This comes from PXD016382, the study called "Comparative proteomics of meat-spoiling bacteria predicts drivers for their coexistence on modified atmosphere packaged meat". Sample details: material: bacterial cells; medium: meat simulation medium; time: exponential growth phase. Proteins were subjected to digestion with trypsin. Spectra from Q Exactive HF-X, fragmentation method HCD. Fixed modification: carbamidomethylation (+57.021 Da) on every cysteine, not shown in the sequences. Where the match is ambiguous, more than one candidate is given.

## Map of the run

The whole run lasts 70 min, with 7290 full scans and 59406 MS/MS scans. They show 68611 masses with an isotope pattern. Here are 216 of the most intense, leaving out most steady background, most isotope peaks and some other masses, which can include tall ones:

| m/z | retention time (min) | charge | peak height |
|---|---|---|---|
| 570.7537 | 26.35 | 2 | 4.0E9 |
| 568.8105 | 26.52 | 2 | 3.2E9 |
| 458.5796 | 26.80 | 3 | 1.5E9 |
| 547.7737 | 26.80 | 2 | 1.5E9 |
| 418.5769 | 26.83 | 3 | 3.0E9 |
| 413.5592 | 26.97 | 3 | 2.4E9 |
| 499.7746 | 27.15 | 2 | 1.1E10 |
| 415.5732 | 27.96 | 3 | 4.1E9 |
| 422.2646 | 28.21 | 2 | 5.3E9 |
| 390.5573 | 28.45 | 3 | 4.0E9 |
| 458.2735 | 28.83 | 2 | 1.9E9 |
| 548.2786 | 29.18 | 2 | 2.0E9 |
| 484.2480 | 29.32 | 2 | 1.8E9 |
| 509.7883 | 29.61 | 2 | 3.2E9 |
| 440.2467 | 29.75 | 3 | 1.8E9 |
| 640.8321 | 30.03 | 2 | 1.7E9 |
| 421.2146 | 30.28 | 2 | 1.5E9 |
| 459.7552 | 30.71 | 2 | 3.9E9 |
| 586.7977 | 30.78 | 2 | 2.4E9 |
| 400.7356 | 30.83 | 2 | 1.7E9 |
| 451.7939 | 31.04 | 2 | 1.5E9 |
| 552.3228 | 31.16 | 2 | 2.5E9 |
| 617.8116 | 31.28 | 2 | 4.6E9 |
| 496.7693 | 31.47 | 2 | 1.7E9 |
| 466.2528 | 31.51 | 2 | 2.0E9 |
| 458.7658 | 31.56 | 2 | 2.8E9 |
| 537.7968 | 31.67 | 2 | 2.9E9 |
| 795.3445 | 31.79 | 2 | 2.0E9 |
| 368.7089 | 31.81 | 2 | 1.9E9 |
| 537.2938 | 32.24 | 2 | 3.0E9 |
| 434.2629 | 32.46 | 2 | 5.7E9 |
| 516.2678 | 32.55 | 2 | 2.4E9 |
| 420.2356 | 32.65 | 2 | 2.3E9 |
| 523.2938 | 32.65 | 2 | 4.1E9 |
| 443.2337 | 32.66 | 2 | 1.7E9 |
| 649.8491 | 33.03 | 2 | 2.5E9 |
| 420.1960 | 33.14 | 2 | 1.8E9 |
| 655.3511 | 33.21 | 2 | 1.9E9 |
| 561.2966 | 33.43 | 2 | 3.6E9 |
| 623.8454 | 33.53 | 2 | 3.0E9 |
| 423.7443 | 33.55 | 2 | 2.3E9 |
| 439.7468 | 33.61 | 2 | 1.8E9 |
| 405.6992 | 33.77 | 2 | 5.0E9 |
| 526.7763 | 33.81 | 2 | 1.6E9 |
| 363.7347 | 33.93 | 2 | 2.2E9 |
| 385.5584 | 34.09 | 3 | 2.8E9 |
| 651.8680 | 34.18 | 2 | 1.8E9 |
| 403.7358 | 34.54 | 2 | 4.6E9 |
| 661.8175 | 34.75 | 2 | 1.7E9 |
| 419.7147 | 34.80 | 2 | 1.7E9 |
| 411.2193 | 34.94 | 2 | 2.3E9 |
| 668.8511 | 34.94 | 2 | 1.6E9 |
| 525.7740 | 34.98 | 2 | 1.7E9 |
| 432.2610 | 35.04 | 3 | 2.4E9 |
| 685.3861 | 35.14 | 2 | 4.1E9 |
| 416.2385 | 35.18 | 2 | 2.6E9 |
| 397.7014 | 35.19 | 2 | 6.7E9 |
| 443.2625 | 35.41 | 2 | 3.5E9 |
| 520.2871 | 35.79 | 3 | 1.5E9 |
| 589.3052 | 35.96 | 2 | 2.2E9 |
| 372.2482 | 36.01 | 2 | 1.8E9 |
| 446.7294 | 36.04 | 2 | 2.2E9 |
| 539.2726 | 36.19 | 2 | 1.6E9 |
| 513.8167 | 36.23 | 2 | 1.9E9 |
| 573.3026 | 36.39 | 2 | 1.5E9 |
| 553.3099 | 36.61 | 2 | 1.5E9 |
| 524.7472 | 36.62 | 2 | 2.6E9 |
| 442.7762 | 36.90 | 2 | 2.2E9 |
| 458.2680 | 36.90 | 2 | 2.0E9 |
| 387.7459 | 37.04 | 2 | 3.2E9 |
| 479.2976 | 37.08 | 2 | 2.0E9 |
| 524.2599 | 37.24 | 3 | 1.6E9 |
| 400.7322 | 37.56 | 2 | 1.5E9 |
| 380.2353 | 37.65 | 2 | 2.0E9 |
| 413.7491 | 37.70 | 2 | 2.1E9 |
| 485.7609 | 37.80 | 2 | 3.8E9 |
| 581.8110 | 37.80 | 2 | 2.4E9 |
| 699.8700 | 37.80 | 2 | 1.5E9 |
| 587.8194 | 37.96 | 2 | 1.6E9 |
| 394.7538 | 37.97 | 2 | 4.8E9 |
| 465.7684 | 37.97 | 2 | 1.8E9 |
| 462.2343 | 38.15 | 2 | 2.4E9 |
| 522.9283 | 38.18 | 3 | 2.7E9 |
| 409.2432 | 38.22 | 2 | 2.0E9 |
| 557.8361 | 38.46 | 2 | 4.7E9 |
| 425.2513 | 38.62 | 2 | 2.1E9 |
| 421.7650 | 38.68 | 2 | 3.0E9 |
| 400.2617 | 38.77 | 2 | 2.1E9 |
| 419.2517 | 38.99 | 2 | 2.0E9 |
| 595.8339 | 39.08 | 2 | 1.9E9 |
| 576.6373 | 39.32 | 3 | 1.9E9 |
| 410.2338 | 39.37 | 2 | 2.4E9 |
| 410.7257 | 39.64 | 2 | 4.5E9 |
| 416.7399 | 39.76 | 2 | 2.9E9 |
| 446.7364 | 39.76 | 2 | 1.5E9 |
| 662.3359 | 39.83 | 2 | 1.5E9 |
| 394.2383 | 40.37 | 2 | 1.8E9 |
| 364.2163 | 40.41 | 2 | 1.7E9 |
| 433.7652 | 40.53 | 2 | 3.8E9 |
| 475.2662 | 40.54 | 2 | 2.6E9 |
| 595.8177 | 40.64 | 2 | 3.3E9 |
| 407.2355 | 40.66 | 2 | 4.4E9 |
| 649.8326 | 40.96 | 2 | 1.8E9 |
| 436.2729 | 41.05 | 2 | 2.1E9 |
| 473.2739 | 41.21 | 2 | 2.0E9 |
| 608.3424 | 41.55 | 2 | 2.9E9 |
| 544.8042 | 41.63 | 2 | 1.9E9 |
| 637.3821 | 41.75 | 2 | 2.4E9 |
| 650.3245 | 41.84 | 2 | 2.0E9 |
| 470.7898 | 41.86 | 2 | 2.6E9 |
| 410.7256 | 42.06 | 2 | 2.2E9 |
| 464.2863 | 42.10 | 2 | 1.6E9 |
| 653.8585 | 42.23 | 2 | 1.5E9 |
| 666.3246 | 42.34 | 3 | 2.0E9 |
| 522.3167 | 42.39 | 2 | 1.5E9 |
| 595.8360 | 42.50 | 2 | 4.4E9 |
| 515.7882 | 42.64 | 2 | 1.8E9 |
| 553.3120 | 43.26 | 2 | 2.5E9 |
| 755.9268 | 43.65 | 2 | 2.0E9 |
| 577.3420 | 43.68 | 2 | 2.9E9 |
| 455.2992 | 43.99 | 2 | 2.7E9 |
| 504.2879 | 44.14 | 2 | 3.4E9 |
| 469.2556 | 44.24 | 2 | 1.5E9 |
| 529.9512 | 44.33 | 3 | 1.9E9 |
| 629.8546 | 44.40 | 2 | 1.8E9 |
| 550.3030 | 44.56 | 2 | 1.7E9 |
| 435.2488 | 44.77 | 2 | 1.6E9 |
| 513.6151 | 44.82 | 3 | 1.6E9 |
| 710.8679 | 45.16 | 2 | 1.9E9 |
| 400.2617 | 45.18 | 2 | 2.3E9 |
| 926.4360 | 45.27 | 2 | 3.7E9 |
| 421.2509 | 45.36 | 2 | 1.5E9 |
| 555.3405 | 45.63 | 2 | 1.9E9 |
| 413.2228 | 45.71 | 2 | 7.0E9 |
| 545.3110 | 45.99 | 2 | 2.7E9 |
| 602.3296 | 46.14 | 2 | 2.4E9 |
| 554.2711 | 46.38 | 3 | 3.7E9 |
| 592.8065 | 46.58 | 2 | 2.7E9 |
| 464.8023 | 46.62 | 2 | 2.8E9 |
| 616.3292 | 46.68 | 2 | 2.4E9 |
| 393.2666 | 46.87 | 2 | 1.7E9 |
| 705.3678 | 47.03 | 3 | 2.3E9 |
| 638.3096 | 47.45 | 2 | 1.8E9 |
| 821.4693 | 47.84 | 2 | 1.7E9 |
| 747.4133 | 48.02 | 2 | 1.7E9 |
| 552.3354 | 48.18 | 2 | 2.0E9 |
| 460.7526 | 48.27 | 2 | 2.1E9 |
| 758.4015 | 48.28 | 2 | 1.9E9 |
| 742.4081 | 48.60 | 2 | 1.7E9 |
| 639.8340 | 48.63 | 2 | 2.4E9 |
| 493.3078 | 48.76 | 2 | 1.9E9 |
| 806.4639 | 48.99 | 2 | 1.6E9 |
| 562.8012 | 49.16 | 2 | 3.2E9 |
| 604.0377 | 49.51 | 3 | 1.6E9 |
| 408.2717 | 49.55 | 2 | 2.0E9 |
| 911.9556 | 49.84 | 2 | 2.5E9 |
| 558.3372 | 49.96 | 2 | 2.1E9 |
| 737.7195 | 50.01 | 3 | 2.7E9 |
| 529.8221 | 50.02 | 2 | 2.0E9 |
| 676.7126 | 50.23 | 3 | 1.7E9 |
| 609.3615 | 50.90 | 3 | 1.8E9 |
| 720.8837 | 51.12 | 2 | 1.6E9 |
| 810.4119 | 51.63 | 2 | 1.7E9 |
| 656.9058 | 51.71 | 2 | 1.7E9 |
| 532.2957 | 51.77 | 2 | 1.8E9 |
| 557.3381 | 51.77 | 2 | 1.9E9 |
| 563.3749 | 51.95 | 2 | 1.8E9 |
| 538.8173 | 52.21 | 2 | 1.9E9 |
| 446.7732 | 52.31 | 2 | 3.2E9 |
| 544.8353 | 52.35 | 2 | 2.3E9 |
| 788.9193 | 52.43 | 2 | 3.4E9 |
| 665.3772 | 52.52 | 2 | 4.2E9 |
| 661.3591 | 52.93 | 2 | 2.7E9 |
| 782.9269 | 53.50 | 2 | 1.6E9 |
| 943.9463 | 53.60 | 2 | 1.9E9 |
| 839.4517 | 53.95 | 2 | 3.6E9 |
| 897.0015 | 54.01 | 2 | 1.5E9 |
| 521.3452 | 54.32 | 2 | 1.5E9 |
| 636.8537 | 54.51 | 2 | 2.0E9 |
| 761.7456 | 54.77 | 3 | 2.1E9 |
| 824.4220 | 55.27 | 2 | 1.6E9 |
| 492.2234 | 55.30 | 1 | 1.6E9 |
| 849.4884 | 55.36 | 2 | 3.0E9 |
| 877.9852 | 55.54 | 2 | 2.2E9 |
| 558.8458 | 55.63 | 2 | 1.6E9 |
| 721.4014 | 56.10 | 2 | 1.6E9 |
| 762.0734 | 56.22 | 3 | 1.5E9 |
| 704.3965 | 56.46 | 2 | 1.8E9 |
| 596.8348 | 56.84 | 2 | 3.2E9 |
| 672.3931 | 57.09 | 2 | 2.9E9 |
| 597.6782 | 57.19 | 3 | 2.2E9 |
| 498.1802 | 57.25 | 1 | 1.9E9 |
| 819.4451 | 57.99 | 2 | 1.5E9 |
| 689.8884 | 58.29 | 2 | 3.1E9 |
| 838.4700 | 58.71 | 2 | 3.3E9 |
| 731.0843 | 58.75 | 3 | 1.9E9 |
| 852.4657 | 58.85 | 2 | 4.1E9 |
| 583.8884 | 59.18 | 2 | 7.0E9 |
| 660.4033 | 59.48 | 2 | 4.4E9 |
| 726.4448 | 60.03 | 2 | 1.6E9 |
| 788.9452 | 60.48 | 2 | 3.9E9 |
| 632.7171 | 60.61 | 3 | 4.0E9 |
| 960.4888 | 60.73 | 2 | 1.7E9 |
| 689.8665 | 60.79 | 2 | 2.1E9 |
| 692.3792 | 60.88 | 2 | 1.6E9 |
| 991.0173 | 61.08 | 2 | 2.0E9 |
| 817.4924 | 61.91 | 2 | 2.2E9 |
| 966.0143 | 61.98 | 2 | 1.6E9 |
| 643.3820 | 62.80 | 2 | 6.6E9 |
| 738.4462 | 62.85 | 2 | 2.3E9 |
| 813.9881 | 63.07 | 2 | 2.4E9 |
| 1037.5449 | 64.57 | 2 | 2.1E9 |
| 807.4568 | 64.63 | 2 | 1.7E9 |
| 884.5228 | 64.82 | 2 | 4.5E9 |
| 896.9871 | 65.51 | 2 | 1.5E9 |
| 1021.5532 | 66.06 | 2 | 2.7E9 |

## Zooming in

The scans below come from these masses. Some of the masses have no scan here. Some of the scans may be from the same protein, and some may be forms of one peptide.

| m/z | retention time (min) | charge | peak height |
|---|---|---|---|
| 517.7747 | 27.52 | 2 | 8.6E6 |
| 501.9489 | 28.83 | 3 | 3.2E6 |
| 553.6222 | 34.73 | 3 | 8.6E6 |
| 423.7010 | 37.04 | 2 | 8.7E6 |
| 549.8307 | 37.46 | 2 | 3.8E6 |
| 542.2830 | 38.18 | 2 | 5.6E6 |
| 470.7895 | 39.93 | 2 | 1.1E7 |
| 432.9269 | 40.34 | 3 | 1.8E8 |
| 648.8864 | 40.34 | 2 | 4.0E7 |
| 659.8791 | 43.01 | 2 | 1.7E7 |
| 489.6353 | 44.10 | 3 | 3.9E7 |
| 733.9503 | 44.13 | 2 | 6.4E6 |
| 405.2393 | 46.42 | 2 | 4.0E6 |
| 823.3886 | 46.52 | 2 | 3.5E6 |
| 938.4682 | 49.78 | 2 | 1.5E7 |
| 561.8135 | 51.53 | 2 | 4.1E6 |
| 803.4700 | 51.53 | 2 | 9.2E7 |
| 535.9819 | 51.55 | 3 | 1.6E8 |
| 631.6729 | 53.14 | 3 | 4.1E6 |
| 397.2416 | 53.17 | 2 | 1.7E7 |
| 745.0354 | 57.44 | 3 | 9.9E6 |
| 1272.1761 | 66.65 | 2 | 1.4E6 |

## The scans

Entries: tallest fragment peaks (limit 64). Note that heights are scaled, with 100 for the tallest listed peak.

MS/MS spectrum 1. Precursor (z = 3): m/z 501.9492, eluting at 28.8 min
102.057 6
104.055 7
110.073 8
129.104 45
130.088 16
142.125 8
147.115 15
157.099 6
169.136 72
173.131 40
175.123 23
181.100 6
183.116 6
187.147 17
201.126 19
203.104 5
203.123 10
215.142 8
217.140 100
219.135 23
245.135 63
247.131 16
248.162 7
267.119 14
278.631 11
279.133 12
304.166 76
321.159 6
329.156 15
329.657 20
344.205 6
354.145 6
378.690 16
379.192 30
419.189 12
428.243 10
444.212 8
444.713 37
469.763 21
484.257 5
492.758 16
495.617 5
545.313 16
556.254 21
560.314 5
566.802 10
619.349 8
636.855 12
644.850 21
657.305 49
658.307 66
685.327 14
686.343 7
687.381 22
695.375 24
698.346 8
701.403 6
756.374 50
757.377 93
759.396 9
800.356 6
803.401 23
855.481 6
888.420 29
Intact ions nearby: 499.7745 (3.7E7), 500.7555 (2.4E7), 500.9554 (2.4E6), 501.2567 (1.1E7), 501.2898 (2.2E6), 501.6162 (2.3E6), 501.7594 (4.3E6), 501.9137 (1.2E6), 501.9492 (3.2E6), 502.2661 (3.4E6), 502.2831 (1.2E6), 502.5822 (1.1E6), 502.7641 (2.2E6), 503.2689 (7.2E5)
Call: ITGVGEADKDELKK with an M+1 precursor
Estimated confidence: fair, 80%
Lower-ranked matches: nothing close
Ion assignments: 147.12 -> y(1), 566.80 -> y(10)(2+), 644.85 -> y(12)(2+), 695.38 -> y(13)(2+), 215.14 -> b(2), 129.10 -> y(1)-H2O, 130.09 -> y(1)-NH3, 187.15 -> a(2), 102.06 -> imm E

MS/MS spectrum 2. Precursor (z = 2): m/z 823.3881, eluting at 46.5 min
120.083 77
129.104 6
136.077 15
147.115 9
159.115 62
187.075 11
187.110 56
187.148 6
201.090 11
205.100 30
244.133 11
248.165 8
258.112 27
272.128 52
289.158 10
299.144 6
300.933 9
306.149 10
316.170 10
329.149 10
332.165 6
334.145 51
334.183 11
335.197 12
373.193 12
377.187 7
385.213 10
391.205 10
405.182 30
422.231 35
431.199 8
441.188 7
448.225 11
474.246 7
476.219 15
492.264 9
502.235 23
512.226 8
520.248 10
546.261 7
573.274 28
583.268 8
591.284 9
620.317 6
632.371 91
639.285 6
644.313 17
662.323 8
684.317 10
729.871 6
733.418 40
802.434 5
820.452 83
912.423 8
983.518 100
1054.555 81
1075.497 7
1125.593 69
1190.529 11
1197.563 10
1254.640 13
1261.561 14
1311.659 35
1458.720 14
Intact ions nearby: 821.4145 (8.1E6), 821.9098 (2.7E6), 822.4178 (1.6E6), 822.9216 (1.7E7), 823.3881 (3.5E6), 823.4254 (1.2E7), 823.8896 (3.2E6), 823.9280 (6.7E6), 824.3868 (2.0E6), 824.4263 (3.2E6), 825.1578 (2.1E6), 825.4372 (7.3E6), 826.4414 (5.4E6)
Call: DGVIADYDITAAM[+15.9949]M[+15.9949]K
Estimated confidence: good, 90%
Lower-ranked matches: nothing close
Ion assignments: 147.12 -> y(1), 441.19 -> y(3), 512.23 -> y(4), 583.27 -> y(5), 684.32 -> y(6), 912.42 -> y(8), 1075.50 -> y(9), 1190.53 -> y(10), 1261.56 -> y(11), 272.13 -> b(3), 385.21 -> b(4), 129.10 -> y(1)-H2O, 377.19 -> y(3)-CH4SO, 620.32 -> y(6)-CH4SO, 1197.56 -> y(11)-CH4SO, 244.13 -> a(3), 136.08 -> imm Y
Apparently also in the isolation window: SVFGEAAYSTPISSTK, 2+, precursor 822.92. Ions: 187.11 -> b(2), 248.17 -> y(2), 334.18 -> b(3), 335.20 -> y(3), 391.21 -> b(4), 422.23 -> y(4), 520.25 -> b(5), 591.28 -> b(6), 632.37 -> y(6), 662.32 -> b(7), 733.42 -> y(7), 820.45 -> y(8), 983.52 -> y(9), 1054.56 -> y(10), 1125.59 -> y(11), 1254.64 -> y(12), 1311.66 -> y(13)

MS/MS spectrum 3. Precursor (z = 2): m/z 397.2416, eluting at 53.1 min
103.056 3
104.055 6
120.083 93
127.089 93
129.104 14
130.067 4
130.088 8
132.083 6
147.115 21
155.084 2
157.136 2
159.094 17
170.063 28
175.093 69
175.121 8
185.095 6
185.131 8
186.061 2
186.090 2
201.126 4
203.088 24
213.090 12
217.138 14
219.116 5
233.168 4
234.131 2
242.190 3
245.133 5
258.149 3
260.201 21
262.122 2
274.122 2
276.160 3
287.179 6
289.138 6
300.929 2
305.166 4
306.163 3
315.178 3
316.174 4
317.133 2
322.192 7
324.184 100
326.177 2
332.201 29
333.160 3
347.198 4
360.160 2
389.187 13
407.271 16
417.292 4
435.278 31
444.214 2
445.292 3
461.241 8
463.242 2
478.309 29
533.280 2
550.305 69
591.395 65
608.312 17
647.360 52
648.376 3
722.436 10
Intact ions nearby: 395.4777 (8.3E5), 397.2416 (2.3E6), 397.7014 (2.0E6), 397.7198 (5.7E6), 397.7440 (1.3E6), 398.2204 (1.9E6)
Call: AMLAFLK
Estimated confidence: firm, 99%
Lower-ranked matches: nothing close
Ion assignments: 147.12 -> y(1), 260.20 -> y(2), 407.27 -> y(3), 478.31 -> y(4), 591.40 -> y(5), 722.44 -> y(6), 203.09 -> b(2), 316.17 -> b(3), 129.10 -> y(1)-H2O, 130.09 -> y(1)-NH3, 242.19 -> y(2)-H2O, 175.09 -> a(2), 157.14 -> internal-LA-CO, 185.13 -> internal-LA, 217.14 -> internal-ML-CO, 219.12 -> internal-AF, 245.13 -> internal-ML, 332.20 -> internal-LAF, 463.24 -> internal-MLAF, 104.06 -> imm M, 120.08 -> imm F

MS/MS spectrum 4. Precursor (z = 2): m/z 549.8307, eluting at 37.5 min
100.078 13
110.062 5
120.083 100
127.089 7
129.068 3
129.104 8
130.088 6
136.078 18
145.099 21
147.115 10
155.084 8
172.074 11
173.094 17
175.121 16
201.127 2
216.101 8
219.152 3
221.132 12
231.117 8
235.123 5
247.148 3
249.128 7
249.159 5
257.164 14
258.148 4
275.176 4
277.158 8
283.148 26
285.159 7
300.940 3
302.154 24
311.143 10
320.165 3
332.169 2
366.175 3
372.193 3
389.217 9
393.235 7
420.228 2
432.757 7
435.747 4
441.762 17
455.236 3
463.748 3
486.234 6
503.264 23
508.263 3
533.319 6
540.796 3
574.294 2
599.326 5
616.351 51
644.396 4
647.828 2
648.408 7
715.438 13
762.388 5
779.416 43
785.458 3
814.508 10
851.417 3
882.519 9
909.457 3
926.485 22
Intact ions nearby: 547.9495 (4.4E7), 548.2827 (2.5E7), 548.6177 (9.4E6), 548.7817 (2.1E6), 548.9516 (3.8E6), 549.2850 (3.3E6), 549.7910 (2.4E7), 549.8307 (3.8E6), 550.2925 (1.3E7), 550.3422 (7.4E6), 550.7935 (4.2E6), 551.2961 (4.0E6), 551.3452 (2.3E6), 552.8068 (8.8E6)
Call: GNIVAIRPMK
Estimated confidence: fair, 65%
Lower-ranked matches: nothing close
Ion assignments: 147.12 -> y(1), 644.40 -> y(5), 715.44 -> y(6), 814.51 -> y(7), 172.07 -> b(2), 285.16 -> b(3), 129.10 -> y(1)-H2O, 130.09 -> y(1)-NH3, 257.16 -> a(3)

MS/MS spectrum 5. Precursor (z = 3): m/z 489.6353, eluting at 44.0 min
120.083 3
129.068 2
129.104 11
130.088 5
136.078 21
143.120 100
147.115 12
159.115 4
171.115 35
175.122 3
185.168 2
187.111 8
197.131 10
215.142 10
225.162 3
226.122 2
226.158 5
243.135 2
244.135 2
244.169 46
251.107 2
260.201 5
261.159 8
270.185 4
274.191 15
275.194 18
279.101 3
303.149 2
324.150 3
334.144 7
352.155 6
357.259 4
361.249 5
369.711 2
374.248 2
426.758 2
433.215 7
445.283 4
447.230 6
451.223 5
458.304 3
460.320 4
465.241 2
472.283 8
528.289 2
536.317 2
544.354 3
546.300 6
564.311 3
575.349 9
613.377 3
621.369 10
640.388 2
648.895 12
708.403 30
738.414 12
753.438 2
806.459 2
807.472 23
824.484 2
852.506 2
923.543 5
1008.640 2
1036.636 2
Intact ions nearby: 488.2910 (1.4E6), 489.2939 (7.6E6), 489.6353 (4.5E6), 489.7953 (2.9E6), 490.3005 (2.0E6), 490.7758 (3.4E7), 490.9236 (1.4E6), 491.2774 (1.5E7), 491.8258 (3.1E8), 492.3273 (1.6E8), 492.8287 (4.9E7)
Call: GIALREPSVVAINK
Estimated confidence: firm, 99%
Lower-ranked matches: nothing close
Ion assignments: 147.12 -> y(1), 261.16 -> y(2), 374.25 -> y(3), 445.28 -> y(4), 544.35 -> y(5), 613.38 -> y(11)(2+), 648.90 -> y(12)(2+), 171.12 -> b(2), 640.39 -> b(6), 923.54 -> b(9), 129.10 -> y(1)-H2O, 130.09 -> y(1)-NH3, 244.14 -> y(2)-NH3, 806.46 -> b(8)-H2O, 143.12 -> a(2)
Apparently also in the isolation window: GIVSYTIPK, 2+, precursor 489.29. Ions: 244.17 -> y(2), 270.19 -> b(3), 458.30 -> y(4), 621.37 -> y(5), 708.40 -> y(6), 807.47 -> y(7)

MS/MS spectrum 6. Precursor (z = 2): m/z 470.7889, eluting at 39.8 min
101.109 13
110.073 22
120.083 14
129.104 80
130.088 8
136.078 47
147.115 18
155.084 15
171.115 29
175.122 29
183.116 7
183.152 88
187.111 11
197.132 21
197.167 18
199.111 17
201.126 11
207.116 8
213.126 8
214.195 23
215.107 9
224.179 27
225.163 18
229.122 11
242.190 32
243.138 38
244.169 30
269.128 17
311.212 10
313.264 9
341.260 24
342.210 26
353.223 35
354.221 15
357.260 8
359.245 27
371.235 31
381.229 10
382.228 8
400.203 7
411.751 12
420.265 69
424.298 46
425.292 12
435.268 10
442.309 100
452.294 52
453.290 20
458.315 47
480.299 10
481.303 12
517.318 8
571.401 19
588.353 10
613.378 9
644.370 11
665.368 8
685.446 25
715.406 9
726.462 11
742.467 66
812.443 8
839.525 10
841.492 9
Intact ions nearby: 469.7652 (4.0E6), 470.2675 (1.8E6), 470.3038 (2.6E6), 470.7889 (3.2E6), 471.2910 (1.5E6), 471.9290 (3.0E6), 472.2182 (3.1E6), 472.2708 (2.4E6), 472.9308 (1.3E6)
Call: TPGNIVAIR
Estimated confidence: firm, 99%
Lower-ranked matches: nothing close
Ion assignments: 175.12 -> y(1), 359.25 -> y(3), 458.32 -> y(4), 571.40 -> y(5), 685.45 -> y(6), 742.47 -> y(7), 839.53 -> y(8), 420.27 -> y(8)(2+), 199.11 -> b(2), 411.75 -> y(8)-NH3(2+), 171.12 -> a(2), 269.13 -> internal-PGN

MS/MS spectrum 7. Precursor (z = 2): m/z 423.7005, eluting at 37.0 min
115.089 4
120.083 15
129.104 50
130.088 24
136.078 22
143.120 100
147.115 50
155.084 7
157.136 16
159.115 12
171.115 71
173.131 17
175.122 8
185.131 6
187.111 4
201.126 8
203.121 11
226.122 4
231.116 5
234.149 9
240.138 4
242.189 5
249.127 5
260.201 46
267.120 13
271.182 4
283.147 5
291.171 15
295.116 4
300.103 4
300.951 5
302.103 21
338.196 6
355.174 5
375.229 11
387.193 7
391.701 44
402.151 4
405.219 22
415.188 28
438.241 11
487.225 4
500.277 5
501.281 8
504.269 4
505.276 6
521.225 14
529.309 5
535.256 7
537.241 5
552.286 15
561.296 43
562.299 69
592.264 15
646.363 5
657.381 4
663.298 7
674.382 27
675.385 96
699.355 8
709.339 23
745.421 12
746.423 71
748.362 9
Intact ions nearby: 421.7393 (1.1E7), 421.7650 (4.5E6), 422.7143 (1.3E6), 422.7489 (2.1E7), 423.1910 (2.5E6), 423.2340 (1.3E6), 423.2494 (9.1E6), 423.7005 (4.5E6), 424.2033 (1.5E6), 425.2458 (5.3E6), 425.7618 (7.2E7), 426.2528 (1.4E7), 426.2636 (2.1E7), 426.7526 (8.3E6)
Call: M[+15.9949]FNFGSK
Estimated confidence: firm, 99%
Lower-ranked matches: nothing close
Ion assignments: 147.12 -> y(1), 234.15 -> y(2), 291.17 -> y(3), 438.24 -> y(4), 552.29 -> y(5), 699.36 -> y(6), 295.12 -> b(2), 129.10 -> y(1)-H2O, 130.09 -> y(1)-NH3, 535.26 -> y(5)-NH3, 231.12 -> b(2)-CH4SO, 267.12 -> a(2), 391.70 -> precursor-CH4SO(2+), 415.19 -> precursor-NH3(2+), 120.08 -> imm F

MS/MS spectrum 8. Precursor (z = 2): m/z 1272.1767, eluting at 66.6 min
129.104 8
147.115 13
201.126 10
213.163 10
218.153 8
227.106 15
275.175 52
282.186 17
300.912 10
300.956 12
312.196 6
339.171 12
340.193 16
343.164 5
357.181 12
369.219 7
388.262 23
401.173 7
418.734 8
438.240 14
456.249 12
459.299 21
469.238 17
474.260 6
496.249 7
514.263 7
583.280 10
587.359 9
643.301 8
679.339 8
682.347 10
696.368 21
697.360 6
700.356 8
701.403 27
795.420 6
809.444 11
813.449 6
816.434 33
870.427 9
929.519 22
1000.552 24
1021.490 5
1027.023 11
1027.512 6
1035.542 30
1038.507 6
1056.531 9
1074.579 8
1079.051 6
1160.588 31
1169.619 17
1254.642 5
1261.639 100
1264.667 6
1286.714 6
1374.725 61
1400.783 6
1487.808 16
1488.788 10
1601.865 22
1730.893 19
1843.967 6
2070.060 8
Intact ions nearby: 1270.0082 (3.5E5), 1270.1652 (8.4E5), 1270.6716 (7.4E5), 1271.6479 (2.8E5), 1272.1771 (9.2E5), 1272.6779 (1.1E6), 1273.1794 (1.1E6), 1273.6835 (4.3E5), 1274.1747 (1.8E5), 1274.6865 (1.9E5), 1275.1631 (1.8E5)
Call: LSVSSPEIENLITCALDNQALGAK
Estimated confidence: firm, 99%
Lower-ranked matches: nothing close
Ion assignments: 147.12 -> y(1), 218.15 -> y(2), 275.18 -> y(3), 388.26 -> y(4), 459.30 -> y(5), 587.36 -> y(6), 701.40 -> y(7), 816.43 -> y(8), 929.52 -> y(9), 1000.55 -> y(10), 1160.59 -> y(11), 1261.64 -> y(12), 1374.73 -> y(13), 1487.81 -> y(14), 1601.87 -> y(15), 1730.89 -> y(16), 1843.97 -> y(17), 2070.06 -> y(19), 1035.54 -> y(19)(2+), 1079.05 -> y(20)(2+), 201.13 -> b(2), 474.26 -> b(5), 700.36 -> b(7), 813.45 -> b(8), 1056.53 -> b(10), 1169.62 -> b(11), 129.10 -> y(1)-H2O, 1027.02 -> y(19)-NH3(2+), 282.19 -> b(3)-H2O, 369.22 -> b(4)-H2O, 456.25 -> b(5)-H2O, 682.35 -> b(7)-H2O, 227.11 -> internal-PE, 339.17 -> internal-IEN-H2O, 340.19 -> internal-PEI, 343.16 -> internal-LDN, 357.18 -> internal-IEN, 401.17 -> internal-SSPE, 469.24 -> internal-PEIE, 583.28 -> internal-PEIEN, 696.37 -> internal-PEIENL

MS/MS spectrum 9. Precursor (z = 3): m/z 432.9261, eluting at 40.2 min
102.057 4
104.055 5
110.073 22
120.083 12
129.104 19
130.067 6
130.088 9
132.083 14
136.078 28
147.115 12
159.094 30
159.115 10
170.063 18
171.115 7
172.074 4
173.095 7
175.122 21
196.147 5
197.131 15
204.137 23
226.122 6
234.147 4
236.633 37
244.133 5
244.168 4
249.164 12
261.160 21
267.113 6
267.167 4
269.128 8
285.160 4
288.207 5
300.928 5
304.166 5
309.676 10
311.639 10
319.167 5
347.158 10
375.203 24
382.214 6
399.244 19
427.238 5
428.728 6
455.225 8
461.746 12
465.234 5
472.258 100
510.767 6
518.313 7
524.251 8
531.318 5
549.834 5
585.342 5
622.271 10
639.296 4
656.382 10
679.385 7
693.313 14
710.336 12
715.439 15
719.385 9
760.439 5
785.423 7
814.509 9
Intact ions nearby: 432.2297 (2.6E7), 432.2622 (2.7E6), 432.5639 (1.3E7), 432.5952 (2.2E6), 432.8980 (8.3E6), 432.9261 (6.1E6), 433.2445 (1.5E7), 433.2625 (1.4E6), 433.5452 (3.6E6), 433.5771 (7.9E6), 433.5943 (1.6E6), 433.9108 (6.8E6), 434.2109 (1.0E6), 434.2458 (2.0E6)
Against scan 6, this peptide measures about 356.19 Da heavier. Shifted by that mass: that scan's y(1) to 531.32 (y(4) here), y(3) to 715.44 (y(6) here), y(4) to 814.51 (y(7) here).
Call: TPGNIVAIRPMK
Estimated confidence: firm, 99%
Lower-ranked matches: nothing close
Ion assignments: 147.12 -> y(1), 531.32 -> y(4), 715.44 -> y(6), 814.51 -> y(7), 549.83 -> y(10)(2+), 129.10 -> y(1)-H2O, 130.09 -> y(1)-NH3, 399.24 -> y(7)-NH3(2+), 171.12 -> a(2), 104.06 -> imm M

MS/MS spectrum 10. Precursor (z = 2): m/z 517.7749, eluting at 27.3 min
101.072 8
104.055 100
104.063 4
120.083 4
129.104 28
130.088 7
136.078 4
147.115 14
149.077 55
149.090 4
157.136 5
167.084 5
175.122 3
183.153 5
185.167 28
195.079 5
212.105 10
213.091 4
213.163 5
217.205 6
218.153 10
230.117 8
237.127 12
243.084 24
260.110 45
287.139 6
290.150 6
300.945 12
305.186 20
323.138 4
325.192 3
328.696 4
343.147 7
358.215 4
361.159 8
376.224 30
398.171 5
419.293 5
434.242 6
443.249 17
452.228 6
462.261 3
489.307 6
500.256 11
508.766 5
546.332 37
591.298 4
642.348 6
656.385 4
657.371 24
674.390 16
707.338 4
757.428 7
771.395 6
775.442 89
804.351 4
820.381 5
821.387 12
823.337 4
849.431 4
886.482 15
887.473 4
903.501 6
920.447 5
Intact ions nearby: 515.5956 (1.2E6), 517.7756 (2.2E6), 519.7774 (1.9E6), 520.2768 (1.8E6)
Call: MQTQGIASAK
Estimated confidence: firm, 99%
Lower-ranked matches: nothing close
Ion assignments: 147.12 -> y(1), 218.15 -> y(2), 305.19 -> y(3), 376.22 -> y(4), 489.31 -> y(5), 546.33 -> y(6), 674.39 -> y(7), 775.44 -> y(8), 903.50 -> y(9), 260.11 -> b(2), 361.16 -> b(3), 129.10 -> y(1)-H2O, 130.09 -> y(1)-NH3, 358.22 -> y(4)-H2O, 656.39 -> y(7)-H2O, 657.37 -> y(7)-NH3, 328.70 -> y(7)-H2O(2+), 757.43 -> y(8)-H2O, 886.48 -> y(9)-NH3, 443.25 -> y(9)-H2O(2+), 243.08 -> b(2)-NH3, 343.15 -> b(3)-H2O, 508.77 -> precursor-H2O(2+), 212.11 -> internal-QT-H2O, 230.12 -> internal-QT, 287.14 -> internal-TQG, 101.07 -> imm Q, 104.06 -> imm M

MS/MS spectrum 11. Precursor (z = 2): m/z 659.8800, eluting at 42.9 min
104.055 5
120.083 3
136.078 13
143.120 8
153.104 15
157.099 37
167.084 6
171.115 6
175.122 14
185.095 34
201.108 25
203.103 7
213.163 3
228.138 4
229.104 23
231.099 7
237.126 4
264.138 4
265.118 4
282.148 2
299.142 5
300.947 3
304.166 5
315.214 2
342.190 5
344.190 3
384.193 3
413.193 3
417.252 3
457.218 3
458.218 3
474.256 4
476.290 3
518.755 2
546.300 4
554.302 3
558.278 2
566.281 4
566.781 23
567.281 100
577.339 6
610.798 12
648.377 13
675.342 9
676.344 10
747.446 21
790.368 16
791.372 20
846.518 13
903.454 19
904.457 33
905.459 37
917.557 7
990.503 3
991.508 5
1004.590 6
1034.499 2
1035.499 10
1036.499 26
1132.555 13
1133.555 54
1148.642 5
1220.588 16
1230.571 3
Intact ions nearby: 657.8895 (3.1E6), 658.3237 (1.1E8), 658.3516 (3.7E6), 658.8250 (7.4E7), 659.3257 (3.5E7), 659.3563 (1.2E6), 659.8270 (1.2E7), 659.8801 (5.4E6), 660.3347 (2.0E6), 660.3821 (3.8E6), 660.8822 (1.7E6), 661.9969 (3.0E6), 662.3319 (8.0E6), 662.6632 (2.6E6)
Call: GLGSSAVVATSITR
Estimated confidence: firm, 99%
Lower-ranked matches: nothing close
Ion assignments: 175.12 -> y(1), 476.29 -> y(4), 577.34 -> y(5), 648.38 -> y(6), 747.45 -> y(7), 846.52 -> y(8), 917.56 -> y(9), 1004.59 -> y(10), 1148.64 -> y(12), 171.12 -> b(2), 228.14 -> b(3), 153.10 -> b(2)-H2O, 384.19 -> b(5)-H2O, 554.30 -> b(7)-H2O, 143.12 -> a(2)

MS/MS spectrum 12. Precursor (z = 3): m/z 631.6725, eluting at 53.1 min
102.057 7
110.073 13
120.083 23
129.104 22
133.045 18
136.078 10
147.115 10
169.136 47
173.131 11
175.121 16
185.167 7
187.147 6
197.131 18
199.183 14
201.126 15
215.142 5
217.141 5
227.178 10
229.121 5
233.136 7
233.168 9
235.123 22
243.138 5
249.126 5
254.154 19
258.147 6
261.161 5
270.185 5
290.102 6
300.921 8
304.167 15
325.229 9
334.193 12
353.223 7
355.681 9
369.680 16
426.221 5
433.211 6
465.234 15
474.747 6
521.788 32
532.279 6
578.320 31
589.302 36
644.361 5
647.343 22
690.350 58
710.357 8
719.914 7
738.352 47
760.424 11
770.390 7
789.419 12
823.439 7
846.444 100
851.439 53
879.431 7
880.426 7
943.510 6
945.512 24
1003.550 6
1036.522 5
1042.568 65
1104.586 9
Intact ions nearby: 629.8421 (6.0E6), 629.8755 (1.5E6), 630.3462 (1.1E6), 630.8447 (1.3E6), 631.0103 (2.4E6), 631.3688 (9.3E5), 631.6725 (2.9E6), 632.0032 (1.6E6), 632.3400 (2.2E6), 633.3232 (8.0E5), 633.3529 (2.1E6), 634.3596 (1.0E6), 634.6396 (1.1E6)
Call: PHVMICIPVGVTGVEER
Estimated confidence: firm, 99%
Lower-ranked matches: nothing close
Ion assignments: 175.12 -> y(1), 304.17 -> y(2), 433.21 -> y(3), 532.28 -> y(4), 589.30 -> y(5), 690.35 -> y(6), 789.42 -> y(7), 846.44 -> y(8), 945.51 -> y(9), 1042.57 -> y(10), 521.79 -> y(10)(2+), 235.12 -> b(2), 334.19 -> b(3), 465.23 -> b(4), 578.32 -> b(5), 738.35 -> b(6), 369.68 -> b(6)(2+), 851.44 -> b(7), 426.22 -> b(7)(2+), 474.75 -> b(8)(2+), 1104.59 -> b(10), 710.36 -> a(6), 823.44 -> a(7), 169.14 -> internal-PV-CO, 173.13 -> internal-VT-CO, 197.13 -> internal-PV, 201.13 -> internal-VT, 229.12 -> internal-VE, 254.15 -> internal-PVG, 258.15 -> internal-GVT, 353.22 -> internal-PVGV, 102.06 -> imm E, 110.07 -> imm H, 133.05 -> imm C(cam)

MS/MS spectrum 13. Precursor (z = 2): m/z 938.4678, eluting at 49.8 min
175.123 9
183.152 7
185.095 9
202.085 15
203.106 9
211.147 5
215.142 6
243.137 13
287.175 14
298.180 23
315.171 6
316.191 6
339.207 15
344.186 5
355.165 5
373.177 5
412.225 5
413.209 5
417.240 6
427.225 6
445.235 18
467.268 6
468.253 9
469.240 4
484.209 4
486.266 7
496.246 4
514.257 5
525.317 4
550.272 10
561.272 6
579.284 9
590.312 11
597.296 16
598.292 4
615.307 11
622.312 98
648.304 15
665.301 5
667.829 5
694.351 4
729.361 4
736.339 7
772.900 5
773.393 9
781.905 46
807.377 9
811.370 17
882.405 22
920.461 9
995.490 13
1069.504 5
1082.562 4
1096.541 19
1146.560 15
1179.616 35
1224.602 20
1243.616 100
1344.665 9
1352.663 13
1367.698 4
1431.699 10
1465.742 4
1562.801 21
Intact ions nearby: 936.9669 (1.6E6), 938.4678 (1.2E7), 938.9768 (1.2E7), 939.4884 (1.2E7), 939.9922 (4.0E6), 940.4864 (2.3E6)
Call: TTLESTPPELAADIM[+15.9949]DR
Estimated confidence: firm, 99%
Lower-ranked matches: nothing close
Ion assignments: 175.12 -> y(1), 550.27 -> y(4), 665.30 -> y(5), 736.34 -> y(6), 807.38 -> y(7), 920.46 -> y(8), 1146.56 -> y(10), 1243.62 -> y(11), 622.31 -> y(11)(2+), 1344.67 -> y(12), 1431.70 -> y(13), 203.11 -> b(2), 316.19 -> b(3), 445.24 -> b(4), 1082.56 -> y(10)-CH4SO, 1179.62 -> y(11)-CH4SO, 590.31 -> y(11)-CH4SO(2+), 1367.70 -> y(13)-CH4SO, 185.10 -> b(2)-H2O, 298.18 -> b(3)-H2O, 427.23 -> b(4)-H2O, 514.26 -> b(5)-H2O, 615.31 -> b(6)-H2O, 417.24 -> a(4), 215.14 -> internal-TL, 243.14 -> internal-LE, 344.19 -> internal-TLE, 597.30 -> internal-PELAAD
Apparently also in the isolation window: SGGLPLQQTLAYSQEER, 2+, precursor 938.98. Ions: 202.09 -> b(3), 315.17 -> b(4), 412.23 -> b(5), 561.27 -> y(4), 648.30 -> y(5), 811.37 -> y(6), 882.41 -> y(7), 995.49 -> y(8), 1096.54 -> y(9), 1224.60 -> y(10), 1352.66 -> y(11), 1465.74 -> y(12), 1562.80 -> y(13)

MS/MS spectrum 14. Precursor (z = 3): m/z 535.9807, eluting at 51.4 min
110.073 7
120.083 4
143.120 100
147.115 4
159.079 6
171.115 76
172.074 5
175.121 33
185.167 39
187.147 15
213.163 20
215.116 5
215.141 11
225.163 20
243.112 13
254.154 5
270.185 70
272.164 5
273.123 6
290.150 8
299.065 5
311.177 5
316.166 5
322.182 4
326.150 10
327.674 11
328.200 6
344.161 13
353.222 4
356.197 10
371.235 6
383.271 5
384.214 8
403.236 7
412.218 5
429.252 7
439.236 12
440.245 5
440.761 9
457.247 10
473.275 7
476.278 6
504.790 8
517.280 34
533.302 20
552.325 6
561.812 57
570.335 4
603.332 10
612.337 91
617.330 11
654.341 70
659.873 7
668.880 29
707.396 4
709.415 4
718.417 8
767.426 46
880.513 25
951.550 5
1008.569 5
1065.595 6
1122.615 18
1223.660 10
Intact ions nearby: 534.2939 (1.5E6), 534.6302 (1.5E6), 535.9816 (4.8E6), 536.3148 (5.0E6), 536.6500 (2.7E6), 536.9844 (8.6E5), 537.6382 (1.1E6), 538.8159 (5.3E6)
Call: GIVLTGGGALLHNIDR
Estimated confidence: firm, 99%
Lower-ranked matches: nothing close
Ion assignments: 175.12 -> y(1), 290.15 -> y(2), 403.24 -> y(3), 517.28 -> y(4), 654.34 -> y(5), 327.67 -> y(5)(2+), 767.43 -> y(6), 384.21 -> y(6)(2+), 880.51 -> y(7), 440.76 -> y(7)(2+), 951.55 -> y(8), 476.28 -> y(8)(2+), 1008.57 -> y(9), 504.79 -> y(9)(2+), 1065.60 -> y(10), 533.30 -> y(10)(2+), 1122.62 -> y(11), 561.81 -> y(11)(2+), 1223.66 -> y(12), 612.34 -> y(12)(2+), 668.88 -> y(13)(2+), 718.42 -> y(14)(2+), 171.12 -> b(2), 270.19 -> b(3), 383.27 -> b(4), 273.12 -> y(2)-NH3, 603.33 -> y(12)-H2O(2+), 659.87 -> y(13)-H2O(2+), 709.42 -> y(14)-H2O(2+), 143.12 -> a(2), 159.08 -> internal-TG, 172.07 -> internal-GGG, 185.17 -> internal-IV-CO, 187.15 -> internal-LT-CO, 213.16 -> internal-IV, 215.14 -> internal-LT, 243.11 -> internal-GGGA, 254.15 -> internal-LTG-H2O, 272.16 -> internal-LTG, 371.24 -> internal-VLTG, 110.07 -> imm H

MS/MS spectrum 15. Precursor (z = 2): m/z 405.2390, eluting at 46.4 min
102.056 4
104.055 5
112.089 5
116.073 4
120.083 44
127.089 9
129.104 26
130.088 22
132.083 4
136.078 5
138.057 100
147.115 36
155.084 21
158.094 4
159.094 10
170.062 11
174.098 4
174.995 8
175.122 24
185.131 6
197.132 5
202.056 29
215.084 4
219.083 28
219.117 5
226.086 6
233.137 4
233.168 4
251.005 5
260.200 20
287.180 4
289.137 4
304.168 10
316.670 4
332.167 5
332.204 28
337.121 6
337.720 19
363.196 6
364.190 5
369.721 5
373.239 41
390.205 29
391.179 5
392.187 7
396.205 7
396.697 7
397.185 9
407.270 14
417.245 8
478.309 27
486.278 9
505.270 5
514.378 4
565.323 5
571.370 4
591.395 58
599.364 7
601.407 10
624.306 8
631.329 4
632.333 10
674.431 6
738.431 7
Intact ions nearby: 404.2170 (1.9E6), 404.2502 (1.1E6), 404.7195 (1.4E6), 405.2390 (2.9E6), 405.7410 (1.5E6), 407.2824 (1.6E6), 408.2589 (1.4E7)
Relative to scan 3, the neutral mass is about 15.99 Da heavier. Shared peaks include scan 3's y(1), y(2), y(3), y(4) and y(5). Moved by the same mass: scan 3's b(2) to 219.08, b(3) to 332.17, y(6) to 738.43.
Call: AM[+15.9949]LAFLK
Estimated confidence: firm, 99%
Lower-ranked matches: nothing close
Ion assignments: 147.12 -> y(1), 260.20 -> y(2), 407.27 -> y(3), 478.31 -> y(4), 591.40 -> y(5), 738.43 -> y(6), 369.72 -> y(6)(2+), 219.08 -> b(2), 332.17 -> b(3), 129.10 -> y(1)-H2O, 130.09 -> y(1)-NH3, 674.43 -> y(6)-CH4SO, 337.72 -> y(6)-CH4SO(2+), 155.08 -> b(2)-CH4SO, 486.28 -> b(5)-CH4SO, 599.36 -> b(6)-CH4SO, 373.24 -> precursor-CH4SO(2+), 332.20 -> internal-LAF, 104.06 -> imm M, 120.08 -> imm F

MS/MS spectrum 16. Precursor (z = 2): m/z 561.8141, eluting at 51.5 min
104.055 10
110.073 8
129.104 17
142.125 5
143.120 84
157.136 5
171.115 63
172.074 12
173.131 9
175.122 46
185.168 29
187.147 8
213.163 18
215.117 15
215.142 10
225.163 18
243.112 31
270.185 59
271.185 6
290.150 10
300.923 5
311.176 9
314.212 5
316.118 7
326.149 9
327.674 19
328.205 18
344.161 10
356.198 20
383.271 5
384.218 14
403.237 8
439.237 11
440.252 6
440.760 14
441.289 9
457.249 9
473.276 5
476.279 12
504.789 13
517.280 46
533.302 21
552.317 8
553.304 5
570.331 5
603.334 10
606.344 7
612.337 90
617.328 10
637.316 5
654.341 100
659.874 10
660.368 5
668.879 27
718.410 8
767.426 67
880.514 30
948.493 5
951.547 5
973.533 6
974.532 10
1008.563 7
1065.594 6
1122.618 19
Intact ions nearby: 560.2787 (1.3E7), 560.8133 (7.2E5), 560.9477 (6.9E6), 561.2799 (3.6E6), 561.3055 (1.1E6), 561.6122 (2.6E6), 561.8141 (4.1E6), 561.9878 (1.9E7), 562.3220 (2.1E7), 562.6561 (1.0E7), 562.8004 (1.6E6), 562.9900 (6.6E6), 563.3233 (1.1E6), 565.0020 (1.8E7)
Relative to scan 14, the neutral mass is about 483.31 Da lighter. The two peak together, so the shorter may have broken off the longer in the ion source. The peaks in common include scan 14's y(7), y(7)(2+), y(8), y(8)(2+), y(9), y(9)(2+), y(10) and y(10)(2+).
Call: GGGALLHNIDR
Estimated confidence: firm, 99%
Lower-ranked matches: nothing close
Ion assignments: 175.12 -> y(1), 290.15 -> y(2), 403.24 -> y(3), 517.28 -> y(4), 654.34 -> y(5), 327.67 -> y(5)(2+), 767.43 -> y(6), 384.22 -> y(6)(2+), 880.51 -> y(7), 440.76 -> y(7)(2+), 951.55 -> y(8), 476.28 -> y(8)(2+), 1008.56 -> y(9), 504.79 -> y(9)(2+), 1065.59 -> y(10), 533.30 -> y(10)(2+), 172.07 -> b(3), 243.11 -> b(4), 356.20 -> b(5), 606.34 -> b(7), 637.32 -> y(5)-NH3, 215.12 -> a(4), 328.21 -> a(5), 553.30 -> precursor-NH3(2+), 1122.62 -> precursor, 110.07 -> imm H

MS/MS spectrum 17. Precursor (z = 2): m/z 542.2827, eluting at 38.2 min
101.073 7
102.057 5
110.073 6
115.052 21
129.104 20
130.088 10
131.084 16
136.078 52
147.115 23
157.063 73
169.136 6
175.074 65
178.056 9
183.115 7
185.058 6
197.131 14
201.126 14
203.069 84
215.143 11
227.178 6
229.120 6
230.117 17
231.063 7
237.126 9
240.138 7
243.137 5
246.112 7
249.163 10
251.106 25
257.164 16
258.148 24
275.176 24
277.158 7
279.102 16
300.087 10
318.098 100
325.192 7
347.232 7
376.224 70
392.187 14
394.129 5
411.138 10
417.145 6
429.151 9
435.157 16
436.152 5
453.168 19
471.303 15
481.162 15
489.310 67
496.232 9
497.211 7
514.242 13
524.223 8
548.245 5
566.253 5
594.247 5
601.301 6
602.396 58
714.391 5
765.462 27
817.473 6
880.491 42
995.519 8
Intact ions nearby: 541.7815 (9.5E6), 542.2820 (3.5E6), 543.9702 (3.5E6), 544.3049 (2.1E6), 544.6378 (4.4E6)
Call: unidentified

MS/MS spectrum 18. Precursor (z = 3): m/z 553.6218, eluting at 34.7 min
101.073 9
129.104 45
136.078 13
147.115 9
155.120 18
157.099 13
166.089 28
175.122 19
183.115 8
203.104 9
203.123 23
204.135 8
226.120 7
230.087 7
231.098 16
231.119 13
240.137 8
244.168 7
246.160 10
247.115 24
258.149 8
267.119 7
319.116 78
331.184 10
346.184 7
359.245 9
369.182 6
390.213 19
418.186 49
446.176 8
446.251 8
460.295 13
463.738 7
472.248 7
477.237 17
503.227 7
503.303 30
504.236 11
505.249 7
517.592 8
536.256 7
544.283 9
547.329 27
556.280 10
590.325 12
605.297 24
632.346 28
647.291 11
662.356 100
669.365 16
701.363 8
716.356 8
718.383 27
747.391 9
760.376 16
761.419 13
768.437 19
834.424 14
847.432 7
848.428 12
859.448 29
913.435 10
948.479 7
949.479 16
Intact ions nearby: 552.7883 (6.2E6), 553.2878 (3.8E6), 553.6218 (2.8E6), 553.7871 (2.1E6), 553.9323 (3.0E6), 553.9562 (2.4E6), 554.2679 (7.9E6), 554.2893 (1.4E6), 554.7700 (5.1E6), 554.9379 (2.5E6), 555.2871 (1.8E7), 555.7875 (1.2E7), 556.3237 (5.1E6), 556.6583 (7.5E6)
Call: unassigned

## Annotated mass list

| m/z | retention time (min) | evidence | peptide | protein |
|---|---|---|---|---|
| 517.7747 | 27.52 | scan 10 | MQTQGIASAK | mvk |
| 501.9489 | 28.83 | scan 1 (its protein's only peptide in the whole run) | ITGVGEADKDELKK with an M+1 precursor (uncertain) | treP, if the peptide is right (rests on one peptide) |
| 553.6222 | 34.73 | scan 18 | unlabelled | - |
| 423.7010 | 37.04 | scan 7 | M[+15.9949]FNFGSK | mreB |
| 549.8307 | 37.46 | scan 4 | GNIVAIRPMK (uncertain) | mreB, if the peptide is right |
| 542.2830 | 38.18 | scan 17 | unlabelled | - |
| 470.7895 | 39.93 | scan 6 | TPGNIVAIR | mreB |
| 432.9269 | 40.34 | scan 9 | TPGNIVAIRPMK | mreB |
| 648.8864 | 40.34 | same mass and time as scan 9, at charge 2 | TPGNIVAIRPMK | mreB |
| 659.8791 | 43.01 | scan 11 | GLGSSAVVATSITR | mvk |
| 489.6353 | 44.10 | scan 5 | GIALREPSVVAINK | mreB |
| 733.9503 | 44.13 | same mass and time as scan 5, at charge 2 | GIALREPSVVAINK | mreB |
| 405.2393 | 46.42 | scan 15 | AM[+15.9949]LAFLK | mvk |
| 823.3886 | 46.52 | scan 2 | DGVIADYDITAAM[+15.9949]M[+15.9949]K | mreB |
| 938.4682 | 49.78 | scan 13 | TTLESTPPELAADIM[+15.9949]DR | mreB |
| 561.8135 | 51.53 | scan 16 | GGGALLHNIDR | mreB |
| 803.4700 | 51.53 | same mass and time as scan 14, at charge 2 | GIVLTGGGALLHNIDR | mreB |
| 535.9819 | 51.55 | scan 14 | GIVLTGGGALLHNIDR | mreB |
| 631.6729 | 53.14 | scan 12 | PHVMICIPVGVTGVEER | mreB |
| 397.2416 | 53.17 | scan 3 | AMLAFLK | mvk |
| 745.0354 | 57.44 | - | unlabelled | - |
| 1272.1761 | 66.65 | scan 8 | LSVSSPEIENLITCALDNQALGAK | mvk |

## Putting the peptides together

- Scans 2, 5, 6, 7, 9, 12, 13, 14 and 16: 9 peptides of Cell shape-determining protein MreB (mreB, A0A1D2KDI7). These scans cover residues 1-7, 26-39, 58-84, 99-115 and 265-297 of its 338 residues. Scan 4 may belong here too.
- Scans 3, 8, 10, 11 and 15: 4 peptides of Mevalonate kinase (mvk, A0A1D2LEX1). These scans cover residues 1-10, 98-118 and 244-267 of its 309 residues.